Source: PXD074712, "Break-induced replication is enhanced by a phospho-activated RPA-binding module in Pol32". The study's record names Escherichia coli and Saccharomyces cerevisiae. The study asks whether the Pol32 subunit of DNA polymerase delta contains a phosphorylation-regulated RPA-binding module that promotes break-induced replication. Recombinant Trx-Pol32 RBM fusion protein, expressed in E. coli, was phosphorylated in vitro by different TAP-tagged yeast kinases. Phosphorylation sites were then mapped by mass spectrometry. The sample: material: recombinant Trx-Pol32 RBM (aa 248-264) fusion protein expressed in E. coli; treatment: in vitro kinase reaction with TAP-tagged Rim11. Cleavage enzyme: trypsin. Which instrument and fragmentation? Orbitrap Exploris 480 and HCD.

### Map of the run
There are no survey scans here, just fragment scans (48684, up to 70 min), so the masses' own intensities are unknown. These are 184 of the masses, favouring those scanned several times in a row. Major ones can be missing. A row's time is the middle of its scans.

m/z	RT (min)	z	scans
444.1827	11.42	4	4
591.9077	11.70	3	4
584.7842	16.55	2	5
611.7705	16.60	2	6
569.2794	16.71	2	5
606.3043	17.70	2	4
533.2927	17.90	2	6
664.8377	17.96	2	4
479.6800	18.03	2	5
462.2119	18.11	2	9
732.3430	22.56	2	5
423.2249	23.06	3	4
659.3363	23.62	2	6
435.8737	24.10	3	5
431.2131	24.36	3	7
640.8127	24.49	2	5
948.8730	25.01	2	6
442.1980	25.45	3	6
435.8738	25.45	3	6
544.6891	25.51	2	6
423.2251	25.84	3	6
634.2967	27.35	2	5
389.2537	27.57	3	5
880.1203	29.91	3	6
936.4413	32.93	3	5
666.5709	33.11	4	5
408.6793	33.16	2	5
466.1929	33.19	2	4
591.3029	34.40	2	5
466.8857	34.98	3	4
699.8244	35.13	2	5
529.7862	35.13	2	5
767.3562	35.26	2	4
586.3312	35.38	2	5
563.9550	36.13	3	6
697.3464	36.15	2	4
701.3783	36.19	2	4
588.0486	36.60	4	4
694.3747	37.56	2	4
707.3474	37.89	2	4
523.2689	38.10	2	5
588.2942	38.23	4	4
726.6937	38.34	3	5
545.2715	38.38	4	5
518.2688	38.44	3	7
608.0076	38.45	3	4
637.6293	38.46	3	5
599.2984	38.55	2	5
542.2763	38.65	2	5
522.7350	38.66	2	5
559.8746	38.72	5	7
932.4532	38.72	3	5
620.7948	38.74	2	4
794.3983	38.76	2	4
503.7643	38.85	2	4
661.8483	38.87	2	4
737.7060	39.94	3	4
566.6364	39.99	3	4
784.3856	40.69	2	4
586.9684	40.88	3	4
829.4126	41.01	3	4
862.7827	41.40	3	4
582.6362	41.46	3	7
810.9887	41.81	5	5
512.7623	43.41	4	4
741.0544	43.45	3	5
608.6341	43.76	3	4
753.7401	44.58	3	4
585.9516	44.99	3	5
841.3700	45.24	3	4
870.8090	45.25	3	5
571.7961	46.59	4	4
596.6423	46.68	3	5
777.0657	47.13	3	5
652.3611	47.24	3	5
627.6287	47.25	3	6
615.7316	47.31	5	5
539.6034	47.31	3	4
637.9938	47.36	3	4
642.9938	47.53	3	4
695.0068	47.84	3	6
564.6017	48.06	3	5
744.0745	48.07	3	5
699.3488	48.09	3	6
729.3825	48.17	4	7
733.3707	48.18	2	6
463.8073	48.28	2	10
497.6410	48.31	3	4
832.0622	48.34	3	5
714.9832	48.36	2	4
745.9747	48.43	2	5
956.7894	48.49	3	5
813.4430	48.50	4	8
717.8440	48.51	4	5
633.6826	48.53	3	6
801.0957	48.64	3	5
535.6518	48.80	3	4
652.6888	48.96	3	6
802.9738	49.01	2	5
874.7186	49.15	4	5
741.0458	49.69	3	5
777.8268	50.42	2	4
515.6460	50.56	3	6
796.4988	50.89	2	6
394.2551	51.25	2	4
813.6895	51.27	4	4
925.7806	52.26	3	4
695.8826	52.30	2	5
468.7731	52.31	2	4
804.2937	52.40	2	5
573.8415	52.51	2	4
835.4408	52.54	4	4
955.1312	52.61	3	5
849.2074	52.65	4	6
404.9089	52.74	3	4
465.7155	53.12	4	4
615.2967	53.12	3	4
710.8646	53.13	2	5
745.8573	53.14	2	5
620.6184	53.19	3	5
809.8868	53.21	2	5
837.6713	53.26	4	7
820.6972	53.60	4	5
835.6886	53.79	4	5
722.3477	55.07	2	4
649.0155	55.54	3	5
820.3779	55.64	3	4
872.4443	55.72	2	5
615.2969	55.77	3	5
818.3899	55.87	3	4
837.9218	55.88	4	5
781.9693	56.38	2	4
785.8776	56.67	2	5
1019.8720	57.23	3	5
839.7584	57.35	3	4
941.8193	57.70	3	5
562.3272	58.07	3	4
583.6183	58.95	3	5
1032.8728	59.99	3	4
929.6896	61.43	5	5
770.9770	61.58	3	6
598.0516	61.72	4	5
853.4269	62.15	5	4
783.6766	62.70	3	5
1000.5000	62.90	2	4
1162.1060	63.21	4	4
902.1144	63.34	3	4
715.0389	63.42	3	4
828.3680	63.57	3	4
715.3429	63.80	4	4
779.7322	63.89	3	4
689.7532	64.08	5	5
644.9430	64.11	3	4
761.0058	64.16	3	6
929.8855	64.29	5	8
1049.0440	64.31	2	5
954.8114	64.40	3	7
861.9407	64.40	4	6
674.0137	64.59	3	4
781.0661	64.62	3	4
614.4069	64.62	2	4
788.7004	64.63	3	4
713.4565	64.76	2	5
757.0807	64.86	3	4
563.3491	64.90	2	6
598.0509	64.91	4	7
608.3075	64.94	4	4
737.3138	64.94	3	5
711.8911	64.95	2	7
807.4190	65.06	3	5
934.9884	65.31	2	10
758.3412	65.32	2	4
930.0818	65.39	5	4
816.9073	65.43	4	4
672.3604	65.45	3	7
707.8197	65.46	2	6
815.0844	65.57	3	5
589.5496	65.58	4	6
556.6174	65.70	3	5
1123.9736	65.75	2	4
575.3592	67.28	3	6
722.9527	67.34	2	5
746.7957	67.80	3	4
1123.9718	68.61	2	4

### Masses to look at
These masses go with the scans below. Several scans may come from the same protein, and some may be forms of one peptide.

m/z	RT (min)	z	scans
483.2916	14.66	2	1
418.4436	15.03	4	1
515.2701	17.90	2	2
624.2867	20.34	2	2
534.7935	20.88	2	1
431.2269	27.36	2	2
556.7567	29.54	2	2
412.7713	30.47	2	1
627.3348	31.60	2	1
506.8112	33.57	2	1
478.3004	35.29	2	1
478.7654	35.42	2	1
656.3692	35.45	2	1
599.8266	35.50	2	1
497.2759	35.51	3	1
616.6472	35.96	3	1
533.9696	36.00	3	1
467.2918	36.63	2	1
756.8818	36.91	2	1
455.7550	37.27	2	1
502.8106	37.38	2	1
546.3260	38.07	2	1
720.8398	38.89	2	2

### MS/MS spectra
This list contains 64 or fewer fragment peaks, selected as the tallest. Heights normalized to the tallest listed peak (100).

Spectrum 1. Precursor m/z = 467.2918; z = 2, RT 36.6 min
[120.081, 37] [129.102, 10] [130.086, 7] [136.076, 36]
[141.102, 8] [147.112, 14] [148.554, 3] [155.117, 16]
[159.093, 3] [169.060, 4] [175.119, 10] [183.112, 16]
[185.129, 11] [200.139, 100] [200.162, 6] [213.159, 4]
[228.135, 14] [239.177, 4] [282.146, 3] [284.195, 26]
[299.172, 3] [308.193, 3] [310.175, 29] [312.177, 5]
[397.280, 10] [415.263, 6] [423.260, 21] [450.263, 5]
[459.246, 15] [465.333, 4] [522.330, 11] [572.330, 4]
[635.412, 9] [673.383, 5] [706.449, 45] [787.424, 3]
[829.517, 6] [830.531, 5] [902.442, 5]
Matches:
1) NIALVLYK: 99%
Protein: Large ribosomal subunit protein uL2 (rplB, P60424)
Assignments:
129.102  y1-H2O+
130.086  y1-NH3+
136.076  Y immonium
147.112  y1+
185.129  IA internal
200.139  a2+
213.159  LV internal
228.135  b2+
282.146  b3-NH3+
284.195  ALV internal
299.172  b3+
310.175  y2+
397.280  IALV internal
423.260  y3+
522.330  y4+
635.412  y5+
706.449  y6+

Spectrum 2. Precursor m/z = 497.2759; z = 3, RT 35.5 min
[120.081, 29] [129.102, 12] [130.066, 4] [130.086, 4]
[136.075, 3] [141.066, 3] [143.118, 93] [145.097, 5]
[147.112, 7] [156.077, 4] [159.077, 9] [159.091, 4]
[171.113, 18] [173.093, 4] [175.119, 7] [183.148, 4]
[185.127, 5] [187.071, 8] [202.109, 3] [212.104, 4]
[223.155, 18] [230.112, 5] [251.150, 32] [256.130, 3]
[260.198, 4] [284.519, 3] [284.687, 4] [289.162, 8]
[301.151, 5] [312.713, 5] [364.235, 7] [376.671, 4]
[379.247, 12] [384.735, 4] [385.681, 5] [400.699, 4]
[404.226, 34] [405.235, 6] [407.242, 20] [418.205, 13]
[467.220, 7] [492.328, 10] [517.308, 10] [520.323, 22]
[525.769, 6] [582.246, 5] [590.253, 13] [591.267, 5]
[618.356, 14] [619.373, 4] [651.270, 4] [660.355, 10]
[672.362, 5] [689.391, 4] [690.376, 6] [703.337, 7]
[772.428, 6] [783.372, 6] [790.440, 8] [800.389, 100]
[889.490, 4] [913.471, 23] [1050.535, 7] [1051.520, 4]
Matches:
1) AVGVLHLPLGDENR: 99%
Protein: Alpha-2-macroglobulin (yfhM, P76578)
Assignments:
143.118  a2+
171.113  b2+
175.119  y1+
223.155  LH-CO internal
251.150  LH internal
289.162  y2+
364.235  LHL internal
400.699  y7++
407.242  GVLH internal
418.205  y3+
525.769  y9++
590.253  y5+
660.355  y12++
703.337  y6+
800.389  y7+
913.471  y8+
1050.535  y9+
Probably mixed in: GETQALVTATLGTAR, charge 3, m/z 496.94; its peaks: b2+ 187.071, y4+ 404.226, y5+ 517.308, y6+ 618.356, y7+ 689.391, y8+ 790.440

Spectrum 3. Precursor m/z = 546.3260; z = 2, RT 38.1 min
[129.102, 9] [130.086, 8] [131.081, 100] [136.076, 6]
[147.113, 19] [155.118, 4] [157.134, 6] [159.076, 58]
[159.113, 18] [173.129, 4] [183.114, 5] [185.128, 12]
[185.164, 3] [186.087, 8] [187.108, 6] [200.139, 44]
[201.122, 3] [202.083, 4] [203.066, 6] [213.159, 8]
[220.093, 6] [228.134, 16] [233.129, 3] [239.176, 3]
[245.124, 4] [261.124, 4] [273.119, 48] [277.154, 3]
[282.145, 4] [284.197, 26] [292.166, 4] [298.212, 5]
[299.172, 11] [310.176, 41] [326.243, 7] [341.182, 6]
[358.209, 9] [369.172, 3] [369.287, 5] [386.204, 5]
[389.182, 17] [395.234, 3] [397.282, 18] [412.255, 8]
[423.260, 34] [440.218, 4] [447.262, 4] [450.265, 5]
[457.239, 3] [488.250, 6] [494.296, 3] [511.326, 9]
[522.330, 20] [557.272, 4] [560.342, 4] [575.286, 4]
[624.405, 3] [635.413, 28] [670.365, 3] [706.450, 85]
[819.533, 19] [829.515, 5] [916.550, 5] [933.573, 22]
Compared with scan 1, the neutral mass is about 158.07 Da heavier. Shared peaks include scan 1's y1+, y2+, y3+, y4+, y5+ and y6+. Moved by the same mass: that scan's b2+ to 386.204 (b4+ here), b3+ to 457.239 (b5+ here).
Matches:
1) SANIALVLYK: 99%
Protein: Large ribosomal subunit protein uL2 (rplB, P60424)
Assignments:
129.102  y1-H2O+
130.086  y1-NH3+
131.081  a2+
136.076  Y immonium
147.113  y1+
157.134  IA-CO internal
159.076  b2+
185.128  IA internal
185.164  LV-CO internal
186.087  AN internal
200.139  NI-CO internal
213.159  LV internal
228.134  NI internal
245.124  a3+
273.119  b3+
277.154  LY internal
284.197  ALV internal
292.166  y2-H2O+
298.212  IAL internal
299.172  ANI internal
310.176  y2+
326.243  LVL internal
358.209  a4+
386.204  b4+
397.282  IALV internal
412.255  NIAL internal
423.260  y3+
440.218  b5-NH3+
457.239  b5+
494.296  y9-NH3++
522.330  y4+
635.413  y5+
706.450  y6+
819.533  y7+
916.550  y8-NH3+
933.573  y8+

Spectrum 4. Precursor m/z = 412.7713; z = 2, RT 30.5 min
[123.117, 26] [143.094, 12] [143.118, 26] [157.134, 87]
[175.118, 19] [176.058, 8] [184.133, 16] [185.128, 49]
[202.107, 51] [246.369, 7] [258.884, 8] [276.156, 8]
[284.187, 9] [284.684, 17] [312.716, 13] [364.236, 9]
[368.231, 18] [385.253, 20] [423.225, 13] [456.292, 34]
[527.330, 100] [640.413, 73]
Matches:
1) ALIAAPLR: 99%
Protein: UDP-N-acetylglucosamine--N-acetylmuramyl-(pentapeptide) pyrophosphoryl-undecaprenol N-acetylglucosamine transferase (murG, Q8X9Y8)
Assignments:
157.134  a2+
175.118  y1+
185.128  b2+
368.231  y3-NH3+
385.253  y3+
456.292  y4+
527.330  y5+
640.413  y6+

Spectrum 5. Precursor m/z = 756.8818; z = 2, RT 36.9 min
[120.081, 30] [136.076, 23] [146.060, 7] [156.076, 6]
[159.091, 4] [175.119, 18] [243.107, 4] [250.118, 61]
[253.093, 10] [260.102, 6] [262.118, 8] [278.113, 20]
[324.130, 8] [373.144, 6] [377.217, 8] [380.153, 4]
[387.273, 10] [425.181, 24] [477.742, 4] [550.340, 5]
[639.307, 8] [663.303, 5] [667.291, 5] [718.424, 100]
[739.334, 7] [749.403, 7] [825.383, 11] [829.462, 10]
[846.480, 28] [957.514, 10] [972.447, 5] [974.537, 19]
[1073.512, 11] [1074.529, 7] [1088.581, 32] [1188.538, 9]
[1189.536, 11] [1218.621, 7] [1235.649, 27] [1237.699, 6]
Matches:
1) NYFNQQPAYVLR: 99%
Protein: Uncharacterized lipoprotein YceB (yceB, P0AB26)
Assignments:
120.081  F immonium
136.076  Y immonium
175.119  y1+
243.107  NQ internal
250.118  a2+
260.102  b2-H2O+
262.118  FN internal
278.113  b2+
387.273  y3+
425.181  b3+
550.340  y4+
667.291  b5+
718.424  y6+
829.462  y7-NH3+
846.480  y7+
957.514  y8-NH3+
974.537  y8+
1088.581  y9+
1218.621  y10-NH3+
1235.649  y10+

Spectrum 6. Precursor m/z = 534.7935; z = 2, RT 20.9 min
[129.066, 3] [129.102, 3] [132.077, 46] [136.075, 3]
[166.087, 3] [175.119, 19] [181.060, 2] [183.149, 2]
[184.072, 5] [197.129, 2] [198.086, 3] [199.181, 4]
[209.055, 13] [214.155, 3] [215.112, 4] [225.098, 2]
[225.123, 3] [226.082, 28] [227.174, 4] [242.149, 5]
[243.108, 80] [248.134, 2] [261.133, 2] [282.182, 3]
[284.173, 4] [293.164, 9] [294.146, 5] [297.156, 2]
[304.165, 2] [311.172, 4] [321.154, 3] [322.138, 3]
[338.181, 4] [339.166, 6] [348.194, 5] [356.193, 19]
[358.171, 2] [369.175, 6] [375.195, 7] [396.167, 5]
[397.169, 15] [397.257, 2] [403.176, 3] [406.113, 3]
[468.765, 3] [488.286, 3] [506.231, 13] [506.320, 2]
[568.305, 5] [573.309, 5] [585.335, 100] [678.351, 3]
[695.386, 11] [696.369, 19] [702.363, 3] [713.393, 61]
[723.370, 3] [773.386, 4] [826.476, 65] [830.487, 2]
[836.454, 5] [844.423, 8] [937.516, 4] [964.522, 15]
Matches:
1) NQIQPIAER: 99%
Protein: Lactose operon repressor (lacI, P03023)
Assignments:
175.119  y1+
214.155  QI-CO internal
215.112  a2+
225.098  b2-H2O+
226.082  b2-NH3+
242.149  QI internal
243.108  b2+
282.182  PIA internal
338.181  b3-H2O+
339.166  b3-NH3+
348.194  y6-H2O++
356.193  b3+
358.171  y3-NH3+
375.195  y3+
468.765  y8-H2O++
488.286  y4+
568.305  y5-NH3+
585.335  y5+
695.386  y6-H2O+
696.369  y6-NH3+
713.393  y6+
826.476  y7+
937.516  y8-NH3+

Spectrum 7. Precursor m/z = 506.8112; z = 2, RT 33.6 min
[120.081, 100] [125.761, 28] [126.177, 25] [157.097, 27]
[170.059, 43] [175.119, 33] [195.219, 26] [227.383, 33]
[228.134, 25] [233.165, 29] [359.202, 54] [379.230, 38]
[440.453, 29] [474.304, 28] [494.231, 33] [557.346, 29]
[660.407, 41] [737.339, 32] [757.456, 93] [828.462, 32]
Matches:
1) VGVPSVLVSR: 99%
Protein: PTS system glucitol/sorbitol-specific EIIB component (srlE, P56580)
Assignments:
157.097  b2+
175.119  y1+
379.230  y7++
474.304  y4+
660.407  y6+
757.456  y7+

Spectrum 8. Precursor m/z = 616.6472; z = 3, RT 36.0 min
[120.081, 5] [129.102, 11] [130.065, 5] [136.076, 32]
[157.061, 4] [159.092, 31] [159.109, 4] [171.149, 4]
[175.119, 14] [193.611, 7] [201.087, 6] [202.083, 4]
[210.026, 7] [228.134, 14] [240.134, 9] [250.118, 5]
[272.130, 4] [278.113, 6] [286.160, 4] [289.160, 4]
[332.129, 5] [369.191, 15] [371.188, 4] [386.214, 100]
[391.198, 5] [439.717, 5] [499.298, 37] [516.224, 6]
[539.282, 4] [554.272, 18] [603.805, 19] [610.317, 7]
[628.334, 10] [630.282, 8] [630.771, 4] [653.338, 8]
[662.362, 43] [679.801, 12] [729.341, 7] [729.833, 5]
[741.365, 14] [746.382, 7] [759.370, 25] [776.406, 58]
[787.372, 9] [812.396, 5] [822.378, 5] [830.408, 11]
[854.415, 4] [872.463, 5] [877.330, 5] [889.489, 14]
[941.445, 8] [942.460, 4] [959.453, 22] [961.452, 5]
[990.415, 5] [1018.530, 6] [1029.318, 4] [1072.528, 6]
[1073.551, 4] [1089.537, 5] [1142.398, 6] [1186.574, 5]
Matches:
1) EKVEAAMAELNYIPNR: 99%
Protein: Lactose operon repressor (lacI, P03023)
Assignments:
136.076  Y immonium
175.119  y1+
193.611  y3++
201.087  EA internal
228.134  LN internal
240.134  b2-H2O+
250.118  NY-CO internal
278.113  NY internal
289.160  y2+
332.129  MAE internal
369.191  y3-NH3+
371.188  b7-H2O++
386.214  y3+
391.198  LNY internal
499.298  y4+
539.282  b5-H2O+
610.317  b6-H2O+
628.334  b6+
662.362  y5+
741.365  b7-H2O+
759.370  b7+
776.406  y6+
812.396  b8-H2O+
830.408  b8+
872.463  y7-NH3+
889.489  y7+
941.445  b9-H2O+
959.453  b9+
1018.530  y8+
1072.528  b10+
1186.574  b11+

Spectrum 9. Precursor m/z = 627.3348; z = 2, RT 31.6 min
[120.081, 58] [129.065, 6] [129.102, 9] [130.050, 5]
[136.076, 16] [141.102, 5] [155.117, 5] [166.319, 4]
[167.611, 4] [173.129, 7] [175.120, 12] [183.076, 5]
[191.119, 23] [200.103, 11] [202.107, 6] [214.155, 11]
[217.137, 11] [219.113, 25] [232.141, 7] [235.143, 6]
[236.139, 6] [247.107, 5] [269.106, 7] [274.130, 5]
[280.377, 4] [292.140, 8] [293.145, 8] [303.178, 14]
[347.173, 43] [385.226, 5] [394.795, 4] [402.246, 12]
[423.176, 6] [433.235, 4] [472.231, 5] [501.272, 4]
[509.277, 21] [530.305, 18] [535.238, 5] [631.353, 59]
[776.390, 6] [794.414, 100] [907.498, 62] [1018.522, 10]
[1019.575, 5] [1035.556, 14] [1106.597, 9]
Matches:
1) FAQLYTQVAGR: 99%
Protein: Replication restart protein PriA (priA, P17888)
Assignments:
120.081  F immonium
129.065  AG internal
136.076  Y immonium
175.120  y1+
191.119  a2+
200.103  AQ internal
219.113  b2+
232.141  y2+
303.178  y3+
347.173  b3+
402.246  y4+
509.277  y9-H2O++
530.305  y5+
631.353  y6+
794.414  y7+
907.498  y8+
1018.522  y9-NH3+
1035.556  y9+
1106.597  y10+

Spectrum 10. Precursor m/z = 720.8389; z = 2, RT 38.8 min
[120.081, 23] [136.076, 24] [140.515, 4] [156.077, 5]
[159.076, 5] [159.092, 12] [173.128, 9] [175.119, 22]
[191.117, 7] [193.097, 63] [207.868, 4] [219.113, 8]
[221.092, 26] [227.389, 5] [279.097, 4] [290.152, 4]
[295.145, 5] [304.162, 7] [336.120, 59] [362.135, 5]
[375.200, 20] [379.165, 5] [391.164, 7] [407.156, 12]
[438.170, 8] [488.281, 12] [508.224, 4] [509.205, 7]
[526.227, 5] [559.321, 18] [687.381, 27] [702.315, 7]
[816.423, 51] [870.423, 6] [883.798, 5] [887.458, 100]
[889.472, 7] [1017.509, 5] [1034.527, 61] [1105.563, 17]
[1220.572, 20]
Matches:
1) GYDAFAEQALAER: 99%
Protein: Replication restart protein PriA (priA, P17888)
Assignments:
120.081  F immonium
136.076  Y immonium
175.119  y1+
191.117  AF-CO internal
193.097  a2+
219.113  AF internal
221.092  b2+
279.097  YD internal
290.152  AFA internal
304.162  y2+
336.120  b3+
375.200  y3+
379.165  a4+
407.156  b4+
488.281  y4+
559.321  y5+
687.381  y6+
816.423  y7+
870.423  y8-NH3+
887.458  y8+
1017.509  y9-NH3+
1034.527  y9+
1105.563  y10+

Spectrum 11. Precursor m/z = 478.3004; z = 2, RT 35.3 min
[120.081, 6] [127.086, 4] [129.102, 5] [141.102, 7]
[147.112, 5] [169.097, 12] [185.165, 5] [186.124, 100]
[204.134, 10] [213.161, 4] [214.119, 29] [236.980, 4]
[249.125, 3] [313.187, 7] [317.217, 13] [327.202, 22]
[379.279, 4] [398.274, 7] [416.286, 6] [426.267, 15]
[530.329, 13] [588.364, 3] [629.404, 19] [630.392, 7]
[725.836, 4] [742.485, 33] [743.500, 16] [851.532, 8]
Matches:
1) NVLVNVLGK: 99%
Protein: 2-oxoglutarate dehydrogenase E1 component (sucA, P0AFG5)
Assignments:
129.102  y1-H2O+
147.112  y1+
185.165  VL-CO internal
186.124  a2+
204.134  y2+
213.161  VL internal
214.119  b2+
313.187  VNV internal
317.217  y3+
327.202  b3+
398.274  y4-H2O+
416.286  y4+
426.267  b4+
530.329  y5+
742.485  y7+

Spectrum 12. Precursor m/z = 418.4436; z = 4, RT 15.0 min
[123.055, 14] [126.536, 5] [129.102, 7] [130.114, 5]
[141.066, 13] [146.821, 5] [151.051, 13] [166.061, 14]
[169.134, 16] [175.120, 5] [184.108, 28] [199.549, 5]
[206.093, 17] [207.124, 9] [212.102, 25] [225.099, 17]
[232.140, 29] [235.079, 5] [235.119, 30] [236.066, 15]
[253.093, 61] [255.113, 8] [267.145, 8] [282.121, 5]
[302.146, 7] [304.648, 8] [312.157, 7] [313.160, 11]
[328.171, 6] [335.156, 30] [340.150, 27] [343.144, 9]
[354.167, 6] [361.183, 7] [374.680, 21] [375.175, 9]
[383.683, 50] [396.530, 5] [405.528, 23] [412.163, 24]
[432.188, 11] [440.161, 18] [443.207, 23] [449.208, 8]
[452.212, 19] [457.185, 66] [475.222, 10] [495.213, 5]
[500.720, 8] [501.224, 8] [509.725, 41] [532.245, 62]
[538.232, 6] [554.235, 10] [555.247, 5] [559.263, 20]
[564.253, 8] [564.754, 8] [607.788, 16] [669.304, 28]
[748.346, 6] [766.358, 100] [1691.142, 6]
Matches:
1) GT(-18.01)AMNPVDHPHGGGEGR: 85%
2) anything else: 15%
Protein: Large ribosomal subunit protein uL2 (rplB, P60424)
Assignments:
123.055  b2-H2O+
141.066  b2+
175.120  y1+
184.108  a3+
207.124  HP-CO internal
212.102  b3+
225.099  DH-CO internal
232.140  y2+
235.119  HP internal
253.093  DH internal
312.157  PVD internal
335.156  y7++
340.150  y10+++
343.144  b4+
361.183  y3+
374.680  y8-H2O++
375.175  y8-NH3++
383.683  y8++
405.528  y12+++
440.161  b5-NH3+
443.207  y9-H2O++
452.212  y9++
457.185  b5+
475.222  y5+
500.720  y10-H2O++
501.224  y10-H2O++ iso1
509.725  y10++
532.245  y6+
554.235  b6+
559.263  y11++
607.788  y12++
669.304  y7+
748.346  y8-H2O+
766.358  y8+

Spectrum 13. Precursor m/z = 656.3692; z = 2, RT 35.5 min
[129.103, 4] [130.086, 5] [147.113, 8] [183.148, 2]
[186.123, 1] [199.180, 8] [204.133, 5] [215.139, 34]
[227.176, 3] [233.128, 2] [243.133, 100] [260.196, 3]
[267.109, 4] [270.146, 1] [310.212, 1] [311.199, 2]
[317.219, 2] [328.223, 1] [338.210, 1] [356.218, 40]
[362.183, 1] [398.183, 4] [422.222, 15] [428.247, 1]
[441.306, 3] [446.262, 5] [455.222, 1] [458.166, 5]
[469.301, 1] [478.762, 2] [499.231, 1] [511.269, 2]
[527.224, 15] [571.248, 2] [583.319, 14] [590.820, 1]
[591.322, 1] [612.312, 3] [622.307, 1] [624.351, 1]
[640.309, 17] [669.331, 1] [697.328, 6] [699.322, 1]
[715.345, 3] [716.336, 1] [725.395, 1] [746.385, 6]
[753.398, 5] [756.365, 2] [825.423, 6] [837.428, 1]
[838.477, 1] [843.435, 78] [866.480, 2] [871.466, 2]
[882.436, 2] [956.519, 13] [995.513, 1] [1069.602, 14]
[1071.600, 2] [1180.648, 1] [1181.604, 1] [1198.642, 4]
Matches:
1) IELLPYHELGK: 99%
Protein: Pyruvate formate-lyase 1-activating enzyme (pflA, P0A9N6)
Assignments:
129.103  y1-H2O+
130.086  y1-NH3+
147.113  y1+
186.123  y2-H2O+
199.180  LL-CO internal
204.133  y2+
215.139  a2+
227.176  LL internal
243.133  b2+
267.109  HE internal
317.219  y3+
328.223  a3+
338.210  b3-H2O+
356.218  b3+
398.183  PYH internal
422.222  y7++
428.247  y4-H2O+
441.306  a4+
446.262  y4+
469.301  b4+
478.762  y8++
511.269  LPYH internal
527.224  PYHE internal
583.319  y5+
590.820  y10-H2O++
591.322  y10-H2O++ iso1
640.309  PYHEL internal
697.328  PYHELG internal
746.385  y6+
825.423  y7-H2O+
838.477  a7+
843.435  y7+
866.480  b7+
956.519  y8+
995.513  b8+
1069.602  y9+
1198.642  y10+

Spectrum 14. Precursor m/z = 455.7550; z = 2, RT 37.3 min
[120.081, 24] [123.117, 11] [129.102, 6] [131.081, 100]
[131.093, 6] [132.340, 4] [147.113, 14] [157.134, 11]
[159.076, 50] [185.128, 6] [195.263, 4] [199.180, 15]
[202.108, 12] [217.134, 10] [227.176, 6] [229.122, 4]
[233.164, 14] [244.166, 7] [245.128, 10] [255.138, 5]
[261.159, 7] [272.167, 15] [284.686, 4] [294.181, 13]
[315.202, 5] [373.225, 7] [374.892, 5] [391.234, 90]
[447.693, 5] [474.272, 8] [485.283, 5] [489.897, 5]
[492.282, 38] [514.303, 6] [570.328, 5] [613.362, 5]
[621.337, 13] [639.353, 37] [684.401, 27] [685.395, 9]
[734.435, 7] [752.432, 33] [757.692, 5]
Matches:
1) SALFTPFK: 99%
Protein: Replication restart protein PriA (priA, P17888)
Assignments:
120.081  F immonium
129.102  y1-H2O+
131.081  a2+
147.113  y1+
157.134  AL-CO internal
159.076  b2+
185.128  AL internal
217.134  PF-CO internal
233.164  LF-CO internal
244.166  a3+
245.128  PF internal
261.159  LF internal
294.181  y2+
373.225  y3-H2O+
391.234  y3+
474.272  y4-H2O+
492.282  y4+
621.337  y5-H2O+
639.353  y5+
752.432  y6+

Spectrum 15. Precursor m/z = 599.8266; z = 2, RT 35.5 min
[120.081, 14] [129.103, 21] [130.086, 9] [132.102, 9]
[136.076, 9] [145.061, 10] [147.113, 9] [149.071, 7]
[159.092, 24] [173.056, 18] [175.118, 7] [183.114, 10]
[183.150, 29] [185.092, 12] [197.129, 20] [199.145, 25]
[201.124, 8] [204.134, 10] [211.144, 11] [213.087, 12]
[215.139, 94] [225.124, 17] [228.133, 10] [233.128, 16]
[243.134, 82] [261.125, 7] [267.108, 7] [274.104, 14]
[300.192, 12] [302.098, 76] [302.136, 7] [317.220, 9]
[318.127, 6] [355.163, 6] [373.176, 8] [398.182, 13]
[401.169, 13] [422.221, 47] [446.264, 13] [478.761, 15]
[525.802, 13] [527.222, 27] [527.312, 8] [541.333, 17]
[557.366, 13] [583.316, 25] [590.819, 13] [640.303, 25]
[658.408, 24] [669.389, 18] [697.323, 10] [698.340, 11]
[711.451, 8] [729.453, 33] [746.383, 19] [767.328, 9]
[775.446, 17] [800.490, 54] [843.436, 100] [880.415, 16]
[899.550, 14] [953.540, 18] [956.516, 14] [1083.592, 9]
Against scan 13, the neutral mass is about 113.09 Da lighter. Recurring here: scan 13's y3+, y4+, y5+, y6+, y7+, y7++, y8+ and y8++. Moved by the same mass: that scan's b3+ to 243.134 (b2+ here).
Matches:
1) ELLPYHELGK: 99%
Protein: Pyruvate formate-lyase 1-activating enzyme (pflA, P0A9N6)
Assignments:
129.103  y1-H2O+
130.086  y1-NH3+
136.076  Y immonium
147.113  y1+
204.134  y2+
215.139  a2+
225.124  b2-H2O+
243.134  b2+
300.192  y3-NH3+
317.220  y3+
398.182  PYH internal
422.221  y7++
446.264  y4+
478.761  y8++
527.222  PYHE internal
583.316  y5+
590.819  precursor-H2O++
746.383  y6+
843.436  y7+
956.516  y8+

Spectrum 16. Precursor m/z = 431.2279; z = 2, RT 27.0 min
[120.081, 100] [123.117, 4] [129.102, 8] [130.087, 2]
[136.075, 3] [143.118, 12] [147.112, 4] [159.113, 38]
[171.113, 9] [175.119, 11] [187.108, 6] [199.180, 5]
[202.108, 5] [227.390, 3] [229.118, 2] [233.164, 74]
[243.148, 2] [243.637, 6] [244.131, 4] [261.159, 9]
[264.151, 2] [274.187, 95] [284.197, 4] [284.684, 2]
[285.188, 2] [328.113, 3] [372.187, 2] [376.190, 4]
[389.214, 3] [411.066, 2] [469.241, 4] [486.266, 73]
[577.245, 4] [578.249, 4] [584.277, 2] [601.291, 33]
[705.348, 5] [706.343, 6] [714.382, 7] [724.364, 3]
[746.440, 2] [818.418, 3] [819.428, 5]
Matches:
1) FIDPDVR: 99%
Protein: UPF0227 protein YcfP (ycfP, P0A8E3) (or a close relative)
Assignments:
120.081  F immonium
175.119  y1+
229.118  ID internal
233.164  a2+
243.148  b2-H2O+
243.637  y4++
261.159  b2+
274.187  y2+
328.113  DPD internal
372.187  y3-NH3+
376.190  b3+
389.214  y3+
469.241  y4-NH3+
486.266  y4+
601.291  y5+
714.382  y6+

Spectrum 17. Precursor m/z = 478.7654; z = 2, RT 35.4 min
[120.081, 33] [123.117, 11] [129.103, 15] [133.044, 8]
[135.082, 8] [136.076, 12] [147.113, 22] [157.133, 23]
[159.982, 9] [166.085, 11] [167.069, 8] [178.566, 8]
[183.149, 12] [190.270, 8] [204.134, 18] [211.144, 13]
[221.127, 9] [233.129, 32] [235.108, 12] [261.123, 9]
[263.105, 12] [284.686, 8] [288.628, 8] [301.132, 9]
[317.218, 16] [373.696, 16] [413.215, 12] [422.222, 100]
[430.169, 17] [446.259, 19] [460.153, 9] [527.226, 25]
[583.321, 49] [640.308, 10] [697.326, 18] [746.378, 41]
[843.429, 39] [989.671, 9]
Against scan 15, this peptide measures about 242.12 Da lighter. The peaks in common include that scan's y1+, y2+, y3+, y4+, y5+, y6+, y7+ and y7++.
Matches:
1) LPYHELGK: 99%
Protein: Pyruvate formate-lyase 1-activating enzyme (pflA, P0A9N6)
Assignments:
129.103  y1-H2O+
136.076  Y immonium
147.113  y1+
183.149  a2+
204.134  y2+
211.144  b2+
233.129  PY-CO internal
261.123  PY internal
301.132  YH internal
317.218  y3+
373.696  y6++
413.215  y7-H2O++
422.222  y7++
430.169  YHE internal
446.259  y4+
527.226  PYHE internal
583.321  y5+
640.308  b5+
697.326  PYHELG internal
746.378  y6+
843.429  y7+

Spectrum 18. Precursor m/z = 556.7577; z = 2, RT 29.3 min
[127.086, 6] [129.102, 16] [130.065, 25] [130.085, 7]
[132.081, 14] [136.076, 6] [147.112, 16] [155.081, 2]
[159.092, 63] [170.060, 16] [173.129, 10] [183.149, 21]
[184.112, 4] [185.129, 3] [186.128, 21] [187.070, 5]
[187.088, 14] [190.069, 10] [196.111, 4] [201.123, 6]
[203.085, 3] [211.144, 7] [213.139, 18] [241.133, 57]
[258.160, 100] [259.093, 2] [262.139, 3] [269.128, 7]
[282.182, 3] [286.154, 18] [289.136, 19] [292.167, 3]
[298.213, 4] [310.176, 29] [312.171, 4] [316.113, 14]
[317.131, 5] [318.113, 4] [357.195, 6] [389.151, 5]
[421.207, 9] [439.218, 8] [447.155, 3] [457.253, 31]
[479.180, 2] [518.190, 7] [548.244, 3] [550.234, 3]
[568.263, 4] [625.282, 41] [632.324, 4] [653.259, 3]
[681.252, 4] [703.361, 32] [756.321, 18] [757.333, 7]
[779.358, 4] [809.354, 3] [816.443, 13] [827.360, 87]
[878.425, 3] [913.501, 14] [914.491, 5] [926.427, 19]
Matches:
1) WVAMGEEYK: 99%
Protein: Pyruvate formate-lyase 1-activating enzyme (pflA, P0A9N6)
Assignments:
129.102  y1-H2O+
130.085  y1-NH3+
136.076  Y immonium
147.112  y1+
159.092  W immonium
187.070  GE internal
203.085  AM internal
258.160  a2+
259.093  EE internal
286.154  b2+
292.167  y2-H2O+
310.176  y2+
316.113  GEE internal
318.113  MGE internal
357.195  b3+
389.151  AMGE internal
421.207  y3-H2O+
439.218  y3+
447.155  MGEE internal
479.180  GEEY internal
548.244  precursor-NH3++
568.263  y4+
625.282  y5+
756.321  y6+
809.354  y7-H2O+
827.360  y7+
926.427  y8+
Probably mixed in: LSPIAEQLDK, charge 2, m/z 557.31; its peaks: b2+ 201.123, y2+ 262.139, y5+ 632.324, y6+ 703.361, y7+ 816.443, y8+ 913.501

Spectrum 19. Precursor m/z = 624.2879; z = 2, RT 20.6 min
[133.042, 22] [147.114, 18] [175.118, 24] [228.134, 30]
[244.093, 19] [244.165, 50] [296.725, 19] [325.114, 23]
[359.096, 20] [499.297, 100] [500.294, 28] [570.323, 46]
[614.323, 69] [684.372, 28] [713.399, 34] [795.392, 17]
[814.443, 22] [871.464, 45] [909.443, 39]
Matches:
1) ESC(+57.02)GTVDGPGIR: 99%
Protein: Pyruvate formate-lyase 1-activating enzyme (pflA, P0A9N6)
Assignments:
133.042  C(cam) immonium
175.118  y1+
359.096  b3-H2O+
499.297  y5+
614.323  y6+
713.399  y7+
814.443  y8+
871.464  y9+

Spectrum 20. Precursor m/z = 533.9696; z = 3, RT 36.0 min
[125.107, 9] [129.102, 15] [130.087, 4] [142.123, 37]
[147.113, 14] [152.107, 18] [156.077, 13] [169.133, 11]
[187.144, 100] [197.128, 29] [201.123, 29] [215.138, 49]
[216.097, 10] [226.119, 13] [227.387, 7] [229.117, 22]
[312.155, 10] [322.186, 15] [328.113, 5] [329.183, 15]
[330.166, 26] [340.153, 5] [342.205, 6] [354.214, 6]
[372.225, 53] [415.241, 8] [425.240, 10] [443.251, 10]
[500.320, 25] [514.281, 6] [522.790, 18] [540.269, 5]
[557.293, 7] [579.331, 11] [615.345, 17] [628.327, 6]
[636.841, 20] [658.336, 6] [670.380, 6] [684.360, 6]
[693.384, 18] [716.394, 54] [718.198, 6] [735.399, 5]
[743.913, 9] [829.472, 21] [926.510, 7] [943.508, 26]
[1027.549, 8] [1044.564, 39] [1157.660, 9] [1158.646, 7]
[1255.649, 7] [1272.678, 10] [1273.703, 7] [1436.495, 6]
Matches:
1) LTLDITNLTDKPQK: 99%
Protein: Alpha-2-macroglobulin (yfhM, P76578)
Assignments:
129.102  y1-H2O+
130.087  y1-NH3+
147.113  y1+
187.144  a2+
197.128  b2-H2O+
201.123  LD-CO internal
215.138  b2+
216.097  TN internal
226.119  PQ internal
229.117  LD internal
312.155  TLD-H2O internal
329.183  ITN internal
330.166  TLD internal
354.214  y3-H2O+
372.225  y3+
415.241  y7++
425.240  b4-H2O+
443.251  b4+
500.320  y4+
514.281  y9-NH3++
522.790  y9++
579.331  y10++
615.345  y5+
628.327  y11-NH3++
636.841  y11++
693.384  y12++
716.394  y6+
735.399  y13-NH3++
743.913  y13++
829.472  y7+
926.510  y8-NH3+
943.508  y8+
1027.549  y9-NH3+
1044.564  y9+
1157.660  y10+
1255.649  y11-NH3+
1272.678  y11+

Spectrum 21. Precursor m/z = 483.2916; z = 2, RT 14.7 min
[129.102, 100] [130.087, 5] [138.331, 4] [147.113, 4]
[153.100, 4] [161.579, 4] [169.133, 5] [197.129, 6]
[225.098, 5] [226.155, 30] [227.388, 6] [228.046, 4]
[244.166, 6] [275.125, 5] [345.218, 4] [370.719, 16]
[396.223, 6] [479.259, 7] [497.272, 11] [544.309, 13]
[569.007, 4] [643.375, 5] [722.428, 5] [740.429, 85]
Matches:
1) PKPVAQTPK: 99%
Protein: Cell division protein DamX (damX, Q8X826)
Assignments:
129.102  y1-H2O+
130.087  y1-NH3+
147.113  y1+
169.133  PV-CO internal
197.129  PV internal
226.155  b2+
244.166  y2+
345.218  y3+
370.719  y7++
396.223  PVAQ internal
497.272  PVAQT internal
544.309  y5+
643.375  y6+
722.428  b7+
740.429  y7+

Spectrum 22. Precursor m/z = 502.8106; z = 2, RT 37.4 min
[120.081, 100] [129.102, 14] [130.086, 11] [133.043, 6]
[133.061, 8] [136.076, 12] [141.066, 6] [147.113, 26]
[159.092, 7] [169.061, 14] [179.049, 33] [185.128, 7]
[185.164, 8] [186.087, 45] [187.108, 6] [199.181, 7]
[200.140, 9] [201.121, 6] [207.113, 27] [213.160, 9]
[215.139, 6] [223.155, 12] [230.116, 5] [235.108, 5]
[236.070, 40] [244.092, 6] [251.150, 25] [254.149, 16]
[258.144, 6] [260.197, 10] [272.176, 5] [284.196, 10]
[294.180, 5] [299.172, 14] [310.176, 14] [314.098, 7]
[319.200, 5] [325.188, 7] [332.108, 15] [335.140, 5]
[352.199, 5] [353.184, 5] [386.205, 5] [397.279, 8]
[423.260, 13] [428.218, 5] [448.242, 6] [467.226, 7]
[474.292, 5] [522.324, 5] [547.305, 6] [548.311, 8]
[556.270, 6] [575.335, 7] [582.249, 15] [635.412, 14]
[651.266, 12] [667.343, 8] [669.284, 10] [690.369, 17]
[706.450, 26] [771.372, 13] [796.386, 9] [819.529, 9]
Relative to scan 1, the neutral mass is about 71.04 Da heavier. The peaks in common include scan 1's y1+, y2+, y3+, y4+, y5+ and y6+. Shifted by that mass: scan 1's b2+ to 299.172 (b3+ here).
Matches:
1) ANIALVLYK: 99%
Protein: Large ribosomal subunit protein uL2 (rplB, P60424)
Assignments:
129.102  y1-H2O+
130.086  y1-NH3+
136.076  Y immonium
147.113  y1+
169.061  b2-NH3+
186.087  b2+
284.196  ALV internal
299.172  b3+
310.176  y2+
352.199  b4-H2O+
353.184  b4-NH3+
397.279  IALV internal
423.260  y3+
522.324  y4+
635.412  y5+
706.450  y6+
819.529  y7+

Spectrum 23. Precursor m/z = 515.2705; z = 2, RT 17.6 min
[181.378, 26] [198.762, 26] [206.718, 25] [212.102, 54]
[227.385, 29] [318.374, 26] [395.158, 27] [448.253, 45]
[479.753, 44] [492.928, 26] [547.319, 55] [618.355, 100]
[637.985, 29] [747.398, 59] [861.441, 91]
Matches:
1) APNEAVSSVR: 99%
Protein: Alpha-2-macroglobulin (yfhM, P76578)
Assignments:
212.102  PN internal
395.158  b4-NH3+
448.253  y4+
479.753  y9++
547.319  y5+
618.355  y6+
747.398  y7+
861.441  y8+

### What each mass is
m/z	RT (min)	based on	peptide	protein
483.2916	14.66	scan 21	PKPVAQTPK	damX
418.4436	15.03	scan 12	GT(-18.01)AMNPVDHPHGGGEGR	rplB
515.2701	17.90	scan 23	APNEAVSSVR	yfhM
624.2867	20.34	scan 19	ESC(+57.02)GTVDGPGIR	pflA
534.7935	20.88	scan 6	NQIQPIAER	lacI
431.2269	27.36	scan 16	FIDPDVR	ycfP (or a close relative)
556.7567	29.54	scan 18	WVAMGEEYK	pflA
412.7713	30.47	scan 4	ALIAAPLR	murG
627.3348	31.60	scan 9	FAQLYTQVAGR	priA
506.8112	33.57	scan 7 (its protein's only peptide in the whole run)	VGVPSVLVSR	srlE (rests on one peptide)
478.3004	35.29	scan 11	NVLVNVLGK	sucA
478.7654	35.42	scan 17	LPYHELGK	pflA
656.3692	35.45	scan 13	IELLPYHELGK	pflA
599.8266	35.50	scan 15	ELLPYHELGK	pflA
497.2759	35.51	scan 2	AVGVLHLPLGDENR	yfhM
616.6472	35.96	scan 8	EKVEAAMAELNYIPNR	lacI
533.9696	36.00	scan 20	LTLDITNLTDKPQK	yfhM
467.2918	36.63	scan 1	NIALVLYK	rplB
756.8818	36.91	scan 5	NYFNQQPAYVLR	yceB
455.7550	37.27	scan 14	SALFTPFK	priA
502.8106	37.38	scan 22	ANIALVLYK	rplB
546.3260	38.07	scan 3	SANIALVLYK	rplB
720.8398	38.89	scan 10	GYDAFAEQALAER	priA

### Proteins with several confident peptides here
- Scans 1, 3, 12 and 22: 4 peptides of Large ribosomal subunit protein uL2 (rplB, P60424). These scans cover residues 88-97 and 222-238 of its 273 residues.
- Scans 2, 20 and 23: 3 peptides of Alpha-2-macroglobulin (yfhM, P76578). These scans cover residues 727-736, 844-857 and 1039-1052 of its 1653 residues.
- Scans 6 and 8: 2 peptides of Lactose operon repressor (lacI, P03023). These scans cover residues 36-51 and 208-216 of its 360 residues.
- Scans 9, 10 and 14: 3 peptides of Replication restart protein PriA (priA, P17888). These scans cover residues 305-312, 574-584 and 613-625 of its 732 residues.
- Scans 13, 15, 17, 18 and 19: 5 peptides of Pyruvate formate-lyase 1-activating enzyme (pflA, P0A9N6). These scans cover residues 11-22, 197-207 and 210-218 of its 246 residues.